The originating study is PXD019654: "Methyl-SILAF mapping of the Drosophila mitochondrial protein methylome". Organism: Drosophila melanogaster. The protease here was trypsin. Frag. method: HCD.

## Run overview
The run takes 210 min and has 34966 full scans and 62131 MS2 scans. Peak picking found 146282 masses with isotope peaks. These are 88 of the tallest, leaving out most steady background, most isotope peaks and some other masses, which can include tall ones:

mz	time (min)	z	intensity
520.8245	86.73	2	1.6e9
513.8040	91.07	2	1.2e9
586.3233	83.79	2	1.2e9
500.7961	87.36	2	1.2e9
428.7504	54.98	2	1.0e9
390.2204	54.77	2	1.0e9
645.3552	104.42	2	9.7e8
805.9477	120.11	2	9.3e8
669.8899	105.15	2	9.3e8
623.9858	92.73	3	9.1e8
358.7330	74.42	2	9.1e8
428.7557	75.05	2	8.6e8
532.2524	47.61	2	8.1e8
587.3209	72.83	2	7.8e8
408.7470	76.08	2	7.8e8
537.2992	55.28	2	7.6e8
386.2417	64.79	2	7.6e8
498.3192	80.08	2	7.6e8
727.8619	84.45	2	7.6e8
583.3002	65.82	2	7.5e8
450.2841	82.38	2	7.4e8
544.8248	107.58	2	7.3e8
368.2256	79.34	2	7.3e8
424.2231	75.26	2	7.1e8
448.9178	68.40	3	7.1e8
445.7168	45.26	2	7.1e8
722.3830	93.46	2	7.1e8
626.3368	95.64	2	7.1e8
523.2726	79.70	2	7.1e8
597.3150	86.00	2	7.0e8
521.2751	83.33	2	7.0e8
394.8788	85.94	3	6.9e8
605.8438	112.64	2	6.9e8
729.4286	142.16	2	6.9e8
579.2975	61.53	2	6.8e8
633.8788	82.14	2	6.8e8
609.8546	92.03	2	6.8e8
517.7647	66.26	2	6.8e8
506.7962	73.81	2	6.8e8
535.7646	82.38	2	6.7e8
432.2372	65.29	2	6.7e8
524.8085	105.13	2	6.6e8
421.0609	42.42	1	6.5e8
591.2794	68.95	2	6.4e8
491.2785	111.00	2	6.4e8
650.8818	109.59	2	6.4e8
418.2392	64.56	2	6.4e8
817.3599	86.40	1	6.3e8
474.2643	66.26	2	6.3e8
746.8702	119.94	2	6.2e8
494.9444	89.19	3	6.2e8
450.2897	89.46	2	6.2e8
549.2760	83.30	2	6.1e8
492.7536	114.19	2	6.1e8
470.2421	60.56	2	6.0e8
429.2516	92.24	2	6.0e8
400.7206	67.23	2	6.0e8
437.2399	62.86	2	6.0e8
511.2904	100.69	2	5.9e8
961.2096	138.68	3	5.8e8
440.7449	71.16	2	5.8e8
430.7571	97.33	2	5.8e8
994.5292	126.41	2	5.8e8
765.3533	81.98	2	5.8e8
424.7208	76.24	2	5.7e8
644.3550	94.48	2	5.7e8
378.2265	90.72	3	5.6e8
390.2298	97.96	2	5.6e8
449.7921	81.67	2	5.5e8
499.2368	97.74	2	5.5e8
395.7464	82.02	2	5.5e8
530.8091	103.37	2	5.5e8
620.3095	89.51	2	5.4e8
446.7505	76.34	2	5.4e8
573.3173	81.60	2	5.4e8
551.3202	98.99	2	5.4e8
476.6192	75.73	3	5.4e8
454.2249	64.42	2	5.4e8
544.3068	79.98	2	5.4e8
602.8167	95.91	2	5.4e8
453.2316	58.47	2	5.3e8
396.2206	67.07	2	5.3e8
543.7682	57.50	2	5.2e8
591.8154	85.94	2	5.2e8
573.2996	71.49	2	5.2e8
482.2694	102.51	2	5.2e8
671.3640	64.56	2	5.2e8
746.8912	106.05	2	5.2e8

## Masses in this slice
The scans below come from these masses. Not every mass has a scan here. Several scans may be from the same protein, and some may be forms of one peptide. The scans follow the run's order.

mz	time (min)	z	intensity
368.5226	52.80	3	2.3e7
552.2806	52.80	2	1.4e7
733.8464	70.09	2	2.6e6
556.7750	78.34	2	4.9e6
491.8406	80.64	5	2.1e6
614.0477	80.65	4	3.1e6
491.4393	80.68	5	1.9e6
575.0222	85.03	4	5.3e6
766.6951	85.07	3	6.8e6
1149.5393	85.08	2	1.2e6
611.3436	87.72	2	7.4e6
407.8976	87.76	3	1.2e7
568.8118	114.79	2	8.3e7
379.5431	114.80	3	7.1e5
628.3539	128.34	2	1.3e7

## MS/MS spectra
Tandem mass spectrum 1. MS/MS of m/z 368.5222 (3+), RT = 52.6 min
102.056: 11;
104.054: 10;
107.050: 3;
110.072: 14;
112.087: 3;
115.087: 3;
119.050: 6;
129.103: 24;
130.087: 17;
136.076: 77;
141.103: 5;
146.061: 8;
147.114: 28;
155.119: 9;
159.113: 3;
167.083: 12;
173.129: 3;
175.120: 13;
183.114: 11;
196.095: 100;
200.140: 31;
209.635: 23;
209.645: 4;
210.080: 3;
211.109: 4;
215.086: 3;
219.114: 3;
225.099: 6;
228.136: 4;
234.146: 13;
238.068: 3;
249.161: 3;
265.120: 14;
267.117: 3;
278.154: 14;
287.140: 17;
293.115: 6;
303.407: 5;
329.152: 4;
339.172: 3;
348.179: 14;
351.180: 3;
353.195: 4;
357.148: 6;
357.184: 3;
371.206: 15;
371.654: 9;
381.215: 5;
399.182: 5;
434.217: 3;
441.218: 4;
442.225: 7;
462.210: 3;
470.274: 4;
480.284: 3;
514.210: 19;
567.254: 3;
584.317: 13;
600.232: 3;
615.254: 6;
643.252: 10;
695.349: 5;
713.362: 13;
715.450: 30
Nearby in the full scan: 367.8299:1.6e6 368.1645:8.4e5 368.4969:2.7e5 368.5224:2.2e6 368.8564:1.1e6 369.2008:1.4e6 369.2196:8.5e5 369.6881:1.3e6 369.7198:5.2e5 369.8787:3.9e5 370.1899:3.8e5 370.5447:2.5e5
ID: NLYENVHSK [99%]
Assignments: 147.114 (y(1)); 234.146 (y(2)); 371.206 (y(3)); 470.274 (y(4)); 584.317 (y(5)); 713.362 (y(6)); 357.184 (y(6)++); 228.136 (b(2)); 129.103 (y(1)-H2O); 130.087 (y(1)-NH3); 353.195 (y(3)-H2O); 695.349 (y(6)-H2O); 348.179 (y(6)-H2O++); 211.109 (b(2)-NH3); 200.140 (a(2)); 351.180 (internal NVH); 102.056 (imm(E)); 110.072 (imm(H)); 136.076 (imm(Y))

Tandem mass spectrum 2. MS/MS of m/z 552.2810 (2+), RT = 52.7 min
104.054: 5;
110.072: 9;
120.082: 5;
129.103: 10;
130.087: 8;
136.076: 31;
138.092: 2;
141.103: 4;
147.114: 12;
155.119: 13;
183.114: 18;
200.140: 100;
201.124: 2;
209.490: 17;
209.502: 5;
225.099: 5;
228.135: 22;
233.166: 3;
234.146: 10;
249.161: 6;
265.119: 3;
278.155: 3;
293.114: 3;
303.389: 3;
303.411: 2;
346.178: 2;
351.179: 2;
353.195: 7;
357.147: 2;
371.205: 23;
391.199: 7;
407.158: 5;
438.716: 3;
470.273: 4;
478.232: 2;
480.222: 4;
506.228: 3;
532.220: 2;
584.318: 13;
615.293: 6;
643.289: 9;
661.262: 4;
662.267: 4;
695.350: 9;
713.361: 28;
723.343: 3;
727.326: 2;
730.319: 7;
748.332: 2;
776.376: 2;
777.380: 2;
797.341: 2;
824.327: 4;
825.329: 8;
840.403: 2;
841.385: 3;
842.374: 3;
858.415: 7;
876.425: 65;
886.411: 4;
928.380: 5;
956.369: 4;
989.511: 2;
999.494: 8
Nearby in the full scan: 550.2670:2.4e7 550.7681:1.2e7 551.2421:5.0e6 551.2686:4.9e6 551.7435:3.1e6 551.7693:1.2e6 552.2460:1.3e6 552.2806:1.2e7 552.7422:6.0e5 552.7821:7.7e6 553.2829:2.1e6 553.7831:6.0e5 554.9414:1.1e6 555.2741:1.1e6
Same neutral mass as scan 1, at another charge and at about the same time. Recurring here: that scan's b(2), y(1), y(2), y(3), y(4), y(5) and y(6).
ID: NLYENVHSK [99%]
Assignments: 147.114 (y(1)); 234.146 (y(2)); 371.205 (y(3)); 470.273 (y(4)); 584.318 (y(5)); 713.361 (y(6)); 876.425 (y(7)); 438.716 (y(7)++); 989.511 (y(8)); 228.135 (b(2)); 391.199 (b(3)); 129.103 (y(1)-H2O); 130.087 (y(1)-NH3); 353.195 (y(3)-H2O); 695.350 (y(6)-H2O); 858.415 (y(7)-H2O); 200.140 (a(2)); 225.099 (internal HS); 265.119 (internal YE-CO); 293.114 (internal YE); 351.179 (internal NVH); 407.158 (internal YEN); 480.222 (internal ENVH); 506.228 (internal YENV); 110.072 (imm(H)); 136.076 (imm(Y))

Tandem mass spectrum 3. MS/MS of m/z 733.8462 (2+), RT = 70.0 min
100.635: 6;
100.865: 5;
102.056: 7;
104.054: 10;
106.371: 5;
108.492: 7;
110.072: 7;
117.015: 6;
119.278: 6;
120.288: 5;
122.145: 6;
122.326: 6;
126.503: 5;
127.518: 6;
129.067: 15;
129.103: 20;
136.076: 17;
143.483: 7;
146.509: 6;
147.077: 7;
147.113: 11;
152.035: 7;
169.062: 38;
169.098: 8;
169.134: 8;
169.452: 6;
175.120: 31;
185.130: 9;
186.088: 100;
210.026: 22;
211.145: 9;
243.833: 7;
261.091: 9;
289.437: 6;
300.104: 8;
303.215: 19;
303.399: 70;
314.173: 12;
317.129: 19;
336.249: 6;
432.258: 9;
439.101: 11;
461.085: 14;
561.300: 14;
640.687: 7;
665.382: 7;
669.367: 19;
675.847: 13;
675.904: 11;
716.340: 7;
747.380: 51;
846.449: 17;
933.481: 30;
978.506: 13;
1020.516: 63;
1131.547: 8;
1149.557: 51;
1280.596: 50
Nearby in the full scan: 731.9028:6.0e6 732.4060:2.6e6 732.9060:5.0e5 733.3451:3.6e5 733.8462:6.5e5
ID: GQMESSVWEEKR at M+1 [99%]
Assignments: 175.120 (y(1)); 303.215 (y(2)); 432.258 (y(3)); 561.300 (y(4)); 747.380 (y(5)); 846.449 (y(6)); 933.481 (y(7)); 1020.516 (y(8)); 1149.557 (y(9)); 1280.596 (y(10)); 186.088 (b(2)); 317.129 (b(3)); 1131.547 (y(9)-H2O); 169.062 (b(2)-NH3); 300.104 (b(3)-NH3); 261.091 (internal ME); 102.056 (imm(E)); 104.054 (imm(M))

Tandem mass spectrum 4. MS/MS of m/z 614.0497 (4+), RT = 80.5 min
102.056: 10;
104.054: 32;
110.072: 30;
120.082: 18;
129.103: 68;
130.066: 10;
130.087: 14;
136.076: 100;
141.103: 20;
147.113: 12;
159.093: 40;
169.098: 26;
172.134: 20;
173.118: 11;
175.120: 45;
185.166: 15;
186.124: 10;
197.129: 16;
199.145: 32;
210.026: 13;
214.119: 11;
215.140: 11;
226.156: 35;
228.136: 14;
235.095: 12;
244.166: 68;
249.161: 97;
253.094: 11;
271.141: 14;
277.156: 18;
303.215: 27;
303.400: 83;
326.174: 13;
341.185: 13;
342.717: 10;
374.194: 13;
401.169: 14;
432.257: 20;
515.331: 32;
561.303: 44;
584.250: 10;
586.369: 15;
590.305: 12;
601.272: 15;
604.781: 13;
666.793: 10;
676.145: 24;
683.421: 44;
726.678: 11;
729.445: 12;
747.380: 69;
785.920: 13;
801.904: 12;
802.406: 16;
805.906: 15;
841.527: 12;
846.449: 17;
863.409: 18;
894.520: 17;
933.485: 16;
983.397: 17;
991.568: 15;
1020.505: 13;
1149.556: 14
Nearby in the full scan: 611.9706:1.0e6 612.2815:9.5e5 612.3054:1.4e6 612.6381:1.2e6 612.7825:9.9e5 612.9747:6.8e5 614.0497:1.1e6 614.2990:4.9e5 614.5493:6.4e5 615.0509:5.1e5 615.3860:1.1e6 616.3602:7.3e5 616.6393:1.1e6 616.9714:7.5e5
ID: IYPAHDYKGQMESSVWEEKR [99%]
Assignments: 175.120 (y(1)); 303.215 (y(2)); 432.257 (y(3)); 561.303 (y(4)); 747.380 (y(5)); 374.194 (y(5)++); 846.449 (y(6)); 933.485 (y(7)); 1020.505 (y(8)); 1149.556 (y(9)); 277.156 (b(2)); 249.161 (a(2)); 584.250 (internal PAHDY); 102.056 (imm(E)); 104.054 (imm(M)); 110.072 (imm(H)); 136.076 (imm(Y)); 159.093 (imm(W))

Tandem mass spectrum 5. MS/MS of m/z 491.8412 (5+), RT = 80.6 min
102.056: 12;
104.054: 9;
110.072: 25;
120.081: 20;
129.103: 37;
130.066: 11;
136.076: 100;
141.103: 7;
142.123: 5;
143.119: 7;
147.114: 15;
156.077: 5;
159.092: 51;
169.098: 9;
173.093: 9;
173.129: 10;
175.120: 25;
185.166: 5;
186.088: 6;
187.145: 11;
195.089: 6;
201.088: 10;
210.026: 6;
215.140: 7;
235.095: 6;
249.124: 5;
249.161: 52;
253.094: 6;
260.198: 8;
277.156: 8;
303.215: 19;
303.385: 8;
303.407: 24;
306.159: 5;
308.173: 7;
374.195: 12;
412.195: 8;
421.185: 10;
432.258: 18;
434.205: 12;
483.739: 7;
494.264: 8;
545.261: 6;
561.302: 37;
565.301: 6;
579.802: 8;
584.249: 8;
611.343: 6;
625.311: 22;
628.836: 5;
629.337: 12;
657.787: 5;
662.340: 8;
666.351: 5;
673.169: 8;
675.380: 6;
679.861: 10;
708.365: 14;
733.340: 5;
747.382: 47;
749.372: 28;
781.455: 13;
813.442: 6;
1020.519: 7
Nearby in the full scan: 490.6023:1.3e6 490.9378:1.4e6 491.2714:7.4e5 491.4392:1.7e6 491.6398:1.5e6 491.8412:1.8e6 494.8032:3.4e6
ID: IYPAHDYKGQMESSVWEEKR at M+2 [90%]
Assignments: 175.120 (y(1)); 303.215 (y(2)); 432.258 (y(3)); 561.302 (y(4)); 747.382 (y(5)); 374.195 (y(5)++); 1020.519 (y(8)); 733.340 (y(12)++); 277.156 (b(2)); 249.161 (a(2)); 141.103 (internal PA-CO); 169.098 (internal PA); 186.088 (internal GQ); 253.094 (internal HD); 306.159 (internal PAH); 421.185 (internal PAHD); 584.249 (internal PAHDY); 102.056 (imm(E)); 104.054 (imm(M)); 110.072 (imm(H)); 136.076 (imm(Y)); 159.092 (imm(W))

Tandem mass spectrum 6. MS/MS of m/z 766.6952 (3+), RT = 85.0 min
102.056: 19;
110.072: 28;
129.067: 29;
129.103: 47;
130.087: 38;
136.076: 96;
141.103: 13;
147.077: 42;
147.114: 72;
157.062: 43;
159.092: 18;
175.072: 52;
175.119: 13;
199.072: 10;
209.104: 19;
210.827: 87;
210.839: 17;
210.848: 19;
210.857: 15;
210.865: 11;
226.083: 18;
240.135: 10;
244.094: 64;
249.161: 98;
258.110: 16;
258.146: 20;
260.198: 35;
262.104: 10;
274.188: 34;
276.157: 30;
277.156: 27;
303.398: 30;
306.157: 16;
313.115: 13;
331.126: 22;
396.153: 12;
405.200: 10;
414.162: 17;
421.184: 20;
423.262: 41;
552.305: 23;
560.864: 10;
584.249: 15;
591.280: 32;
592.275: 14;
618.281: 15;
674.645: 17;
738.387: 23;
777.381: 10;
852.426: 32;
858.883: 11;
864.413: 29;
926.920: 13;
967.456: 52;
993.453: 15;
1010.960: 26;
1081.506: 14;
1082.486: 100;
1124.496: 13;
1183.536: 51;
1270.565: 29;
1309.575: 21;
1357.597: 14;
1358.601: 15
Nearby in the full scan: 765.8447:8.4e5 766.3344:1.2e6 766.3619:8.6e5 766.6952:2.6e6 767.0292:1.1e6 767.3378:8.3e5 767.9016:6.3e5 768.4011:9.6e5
ID: IYPAHDYKGQMESSVWEEK at M+1 [99%]
Assignments: 147.114 (y(1)); 276.157 (y(2)); 405.200 (y(3)); 591.280 (y(4)); 777.381 (y(6)); 864.413 (y(7)); 993.453 (y(8)); 1124.496 (y(9)); 1309.575 (y(11)); 926.920 (y(15)++); 1010.960 (y(17)++); 277.156 (b(2)); 129.103 (y(1)-H2O); 130.087 (y(1)-NH3); 258.146 (y(2)-H2O); 249.161 (a(2)); 306.157 (internal PAH); 421.184 (internal PAHD); 584.249 (internal PAHDY); 102.056 (imm(E)); 110.072 (imm(H)); 136.076 (imm(Y)); 159.092 (imm(W))

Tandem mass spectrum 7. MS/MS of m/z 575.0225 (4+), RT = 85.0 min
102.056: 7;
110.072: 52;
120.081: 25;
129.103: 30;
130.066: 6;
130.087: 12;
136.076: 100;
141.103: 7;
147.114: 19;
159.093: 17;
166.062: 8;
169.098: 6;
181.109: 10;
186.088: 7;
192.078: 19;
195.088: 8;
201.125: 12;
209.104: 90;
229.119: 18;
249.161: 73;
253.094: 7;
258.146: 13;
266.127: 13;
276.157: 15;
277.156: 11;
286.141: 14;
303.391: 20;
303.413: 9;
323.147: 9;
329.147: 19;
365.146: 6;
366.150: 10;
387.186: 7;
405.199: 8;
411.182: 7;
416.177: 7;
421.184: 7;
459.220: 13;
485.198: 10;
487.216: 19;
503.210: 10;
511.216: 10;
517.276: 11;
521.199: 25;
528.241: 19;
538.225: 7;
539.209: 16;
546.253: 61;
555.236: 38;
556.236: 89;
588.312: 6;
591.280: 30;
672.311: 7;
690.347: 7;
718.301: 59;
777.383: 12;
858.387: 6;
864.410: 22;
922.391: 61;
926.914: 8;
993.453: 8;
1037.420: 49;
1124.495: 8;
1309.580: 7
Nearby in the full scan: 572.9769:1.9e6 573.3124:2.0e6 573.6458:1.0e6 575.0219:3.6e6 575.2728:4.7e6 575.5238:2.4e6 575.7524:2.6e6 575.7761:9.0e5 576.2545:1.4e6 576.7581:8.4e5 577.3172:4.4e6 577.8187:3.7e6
Relative to scan 4, this peptide measures about 156.11 Da lighter. Shared peaks include that scan's b(2). Moved by the same mass: scan 4's y(4) to 405.199 (y(3) here), y(5) to 591.280 (y(4) here), y(6) to 690.347 (y(5) here), y(7) to 777.383 (y(6) here), y(8) to 864.410 (y(7) here).
ID: IYPAHDYKGQMESSVWEEK [99%]
Assignments: 147.114 (y(1)); 276.157 (y(2)); 405.199 (y(3)); 591.280 (y(4)); 690.347 (y(5)); 777.383 (y(6)); 864.410 (y(7)); 993.453 (y(8)); 1124.495 (y(9)); 1309.580 (y(11)); 858.387 (y(14)++); 926.914 (y(15)++); 277.156 (b(2)); 129.103 (y(1)-H2O); 130.087 (y(1)-NH3); 258.146 (y(2)-H2O); 130.066 (y(2)-NH3++); 387.186 (y(3)-H2O); 249.161 (a(2)); 421.184 (internal PAHD); 102.056 (imm(E)); 110.072 (imm(H)); 136.076 (imm(Y)); 159.093 (imm(W))
Likely interfering peptide: IDGFYGC[Carbamidomethyl]YR, 2+, precursor 575.76. Ions: 229.119 (b(2)); 286.141 (b(3)); 555.236 (y(4)); 718.301 (y(5)); 922.391 (y(7)); 1037.420 (y(8))

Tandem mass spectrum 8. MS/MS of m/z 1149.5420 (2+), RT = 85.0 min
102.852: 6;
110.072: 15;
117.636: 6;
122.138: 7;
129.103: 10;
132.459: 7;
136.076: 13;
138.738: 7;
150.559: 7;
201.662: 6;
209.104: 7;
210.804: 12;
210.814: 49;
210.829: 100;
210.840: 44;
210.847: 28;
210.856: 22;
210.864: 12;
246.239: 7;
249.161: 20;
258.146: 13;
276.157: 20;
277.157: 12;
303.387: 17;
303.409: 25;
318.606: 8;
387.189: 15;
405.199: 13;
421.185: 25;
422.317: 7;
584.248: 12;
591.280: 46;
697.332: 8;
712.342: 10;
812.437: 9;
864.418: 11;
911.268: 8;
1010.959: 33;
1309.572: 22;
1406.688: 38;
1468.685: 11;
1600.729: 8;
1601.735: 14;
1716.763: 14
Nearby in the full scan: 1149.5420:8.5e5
ID: IYPAHDYKGQMESSVWEEK at M+1 [90%]
Assignments: 276.157 (y(2)); 405.199 (y(3)); 591.280 (y(4)); 864.418 (y(7)); 1309.572 (y(11)); 1600.729 (y(13)); 1010.959 (y(17)++); 277.157 (b(2)); 697.332 (b(6)); 129.103 (y(1)-H2O); 258.146 (y(2)-H2O); 387.189 (y(3)-H2O); 249.161 (a(2)); 421.185 (internal PAHD); 584.248 (internal PAHDY); 712.342 (internal PAHDYK); 110.072 (imm(H)); 136.076 (imm(Y)); 1601.735 (y(13) M+1)

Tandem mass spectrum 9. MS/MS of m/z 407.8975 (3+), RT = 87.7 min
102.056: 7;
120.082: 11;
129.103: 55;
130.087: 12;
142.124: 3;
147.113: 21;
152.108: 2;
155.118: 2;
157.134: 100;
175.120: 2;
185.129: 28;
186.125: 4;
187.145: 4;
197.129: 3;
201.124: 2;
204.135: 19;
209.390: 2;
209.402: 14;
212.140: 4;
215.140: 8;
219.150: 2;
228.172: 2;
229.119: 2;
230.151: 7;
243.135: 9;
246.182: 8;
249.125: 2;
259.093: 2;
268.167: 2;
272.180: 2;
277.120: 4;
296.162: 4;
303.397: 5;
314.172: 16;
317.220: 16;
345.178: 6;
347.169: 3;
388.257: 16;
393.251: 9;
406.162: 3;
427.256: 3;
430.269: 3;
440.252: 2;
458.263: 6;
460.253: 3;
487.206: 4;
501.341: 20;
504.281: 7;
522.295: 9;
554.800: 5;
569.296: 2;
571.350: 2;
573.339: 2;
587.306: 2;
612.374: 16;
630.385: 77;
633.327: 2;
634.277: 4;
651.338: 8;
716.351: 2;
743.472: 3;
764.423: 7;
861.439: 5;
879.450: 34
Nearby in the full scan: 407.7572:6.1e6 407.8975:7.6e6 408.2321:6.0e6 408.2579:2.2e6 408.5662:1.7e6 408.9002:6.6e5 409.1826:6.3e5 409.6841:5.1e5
ID: LTKDIEEFVK [99%]
Assignments: 147.113 (y(1)); 246.182 (y(2)); 393.251 (y(3)); 197.129 (y(3)++); 522.295 (y(4)); 651.338 (y(5)); 764.423 (y(6)); 879.450 (y(7)); 504.281 (y(8)++); 554.800 (y(9)++); 215.140 (b(2)); 458.263 (b(4)); 571.350 (b(5)); 129.103 (y(1)-H2O); 130.087 (y(1)-NH3); 228.172 (y(2)-H2O); 633.327 (y(5)-H2O); 861.439 (y(7)-H2O); 440.252 (b(4)-H2O); 187.145 (a(2)); 430.269 (a(4)); 345.178 (internal TKD); 406.162 (internal EEF); 487.206 (internal DIEE); 102.056 (imm(E)); 120.082 (imm(F))
Likely interfering peptide: AIELALGK, 2+, precursor 407.76. Ions: 185.129 (b(2)); 204.135 (y(2)); 314.172 (b(3)); 317.220 (y(3)); 388.257 (y(4)); 427.256 (b(4)); 501.341 (y(5)); 630.385 (y(6)); 743.472 (y(7))

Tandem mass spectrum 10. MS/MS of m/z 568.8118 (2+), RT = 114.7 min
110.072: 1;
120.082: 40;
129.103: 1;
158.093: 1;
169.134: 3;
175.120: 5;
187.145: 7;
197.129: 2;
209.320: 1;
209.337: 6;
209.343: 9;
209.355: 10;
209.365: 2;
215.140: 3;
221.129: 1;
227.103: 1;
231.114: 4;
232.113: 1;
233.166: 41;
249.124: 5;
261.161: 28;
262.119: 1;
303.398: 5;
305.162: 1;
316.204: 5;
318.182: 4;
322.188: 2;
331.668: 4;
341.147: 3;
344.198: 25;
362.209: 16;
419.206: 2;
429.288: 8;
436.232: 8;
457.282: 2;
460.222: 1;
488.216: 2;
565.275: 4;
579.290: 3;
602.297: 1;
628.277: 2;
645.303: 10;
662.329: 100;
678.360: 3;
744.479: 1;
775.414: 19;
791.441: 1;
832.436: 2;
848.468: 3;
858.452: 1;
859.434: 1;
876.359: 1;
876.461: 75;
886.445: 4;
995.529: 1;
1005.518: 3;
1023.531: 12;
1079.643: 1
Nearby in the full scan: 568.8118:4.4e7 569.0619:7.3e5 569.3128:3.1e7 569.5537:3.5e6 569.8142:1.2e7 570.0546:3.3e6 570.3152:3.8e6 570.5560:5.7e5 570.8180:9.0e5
ID: IFTLPENFR [99%]
Assignments: 175.120 (y(1)); 322.188 (y(2)); 436.232 (y(3)); 565.275 (y(4)); 662.329 (y(5)); 331.668 (y(5)++); 775.414 (y(6)); 876.461 (y(7)); 1023.531 (y(8)); 261.161 (b(2)); 362.209 (b(3)); 158.093 (y(1)-NH3); 305.162 (y(2)-NH3); 419.206 (y(3)-NH3); 645.303 (y(5)-NH3); 858.452 (y(7)-H2O); 859.434 (y(7)-NH3); 1005.518 (y(8)-H2O); 344.198 (b(3)-H2O); 457.282 (b(4)-H2O); 233.166 (a(2)); 187.145 (internal TL-CO); 197.129 (internal TL-H2O); 215.140 (internal TL); 221.129 (internal FT-CO); 227.103 (internal PE); 231.114 (internal FT-H2O); 249.124 (internal FT); 262.119 (internal NF); 341.147 (internal PEN); 488.216 (internal PENF); 120.082 (imm(F))

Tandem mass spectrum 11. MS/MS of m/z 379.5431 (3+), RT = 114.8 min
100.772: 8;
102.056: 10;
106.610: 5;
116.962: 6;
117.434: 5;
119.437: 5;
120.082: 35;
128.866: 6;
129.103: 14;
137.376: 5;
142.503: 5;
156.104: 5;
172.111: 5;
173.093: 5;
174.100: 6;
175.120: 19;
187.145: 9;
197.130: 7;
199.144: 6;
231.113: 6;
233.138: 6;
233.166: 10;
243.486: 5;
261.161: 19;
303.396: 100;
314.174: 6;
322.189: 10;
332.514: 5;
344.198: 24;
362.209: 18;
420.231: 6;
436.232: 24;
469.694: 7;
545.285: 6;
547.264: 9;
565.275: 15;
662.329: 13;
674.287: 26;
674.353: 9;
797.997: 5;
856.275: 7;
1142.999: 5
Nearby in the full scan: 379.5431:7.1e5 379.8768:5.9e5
The same neutral mass as scan 10, at another charge and at about the same time. Recurring here: that scan's b(2), b(3), y(1), y(2), y(3), y(4) and y(5).
ID: IFTLPENFR [99%]
Assignments: 175.120 (y(1)); 322.189 (y(2)); 436.232 (y(3)); 565.275 (y(4)); 662.329 (y(5)); 261.161 (b(2)); 362.209 (b(3)); 547.264 (y(4)-H2O); 344.198 (b(3)-H2O); 233.166 (a(2)); 102.056 (imm(E)); 120.082 (imm(F))

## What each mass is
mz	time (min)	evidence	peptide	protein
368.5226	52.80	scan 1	NLYENVHSK	Persulfide dioxygenase ETHE1, mitochondrial (Q86PD3)
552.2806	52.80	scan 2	NLYENVHSK	Persulfide dioxygenase ETHE1, mitochondrial (Q86PD3)
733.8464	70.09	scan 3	GQMESSVWEEKR at M+1	Persulfide dioxygenase ETHE1, mitochondrial (Q86PD3)
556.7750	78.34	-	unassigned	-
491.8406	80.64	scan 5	IYPAHDYKGQMESSVWEEKR at M+2	Persulfide dioxygenase ETHE1, mitochondrial (Q86PD3)
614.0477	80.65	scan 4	IYPAHDYKGQMESSVWEEKR	Persulfide dioxygenase ETHE1, mitochondrial (Q86PD3)
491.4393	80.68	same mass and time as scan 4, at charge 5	IYPAHDYKGQMESSVWEEKR	Persulfide dioxygenase ETHE1, mitochondrial (Q86PD3)
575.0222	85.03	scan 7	IYPAHDYKGQMESSVWEEK	Persulfide dioxygenase ETHE1, mitochondrial (Q86PD3)
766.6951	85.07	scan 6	IYPAHDYKGQMESSVWEEK at M+1	Persulfide dioxygenase ETHE1, mitochondrial (Q86PD3)
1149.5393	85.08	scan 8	IYPAHDYKGQMESSVWEEK at M+1	Persulfide dioxygenase ETHE1, mitochondrial (Q86PD3)
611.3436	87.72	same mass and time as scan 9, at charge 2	LTKDIEEFVK	Persulfide dioxygenase ETHE1, mitochondrial (Q86PD3)
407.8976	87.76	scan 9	LTKDIEEFVK	Persulfide dioxygenase ETHE1, mitochondrial (Q86PD3)
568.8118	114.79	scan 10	IFTLPENFR	Persulfide dioxygenase ETHE1, mitochondrial (Q86PD3)
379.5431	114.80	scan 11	IFTLPENFR	Persulfide dioxygenase ETHE1, mitochondrial (Q86PD3)
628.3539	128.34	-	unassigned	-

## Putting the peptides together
- Scans 1, 2, 3, 4, 5, 6, 7, 8, 9, 10 and 11: 6 peptides of Persulfide dioxygenase ETHE1, mitochondrial (CG30022;CG30023, Q86PD3). These scans cover residues 197-234 and 239-248 of its 279 residues.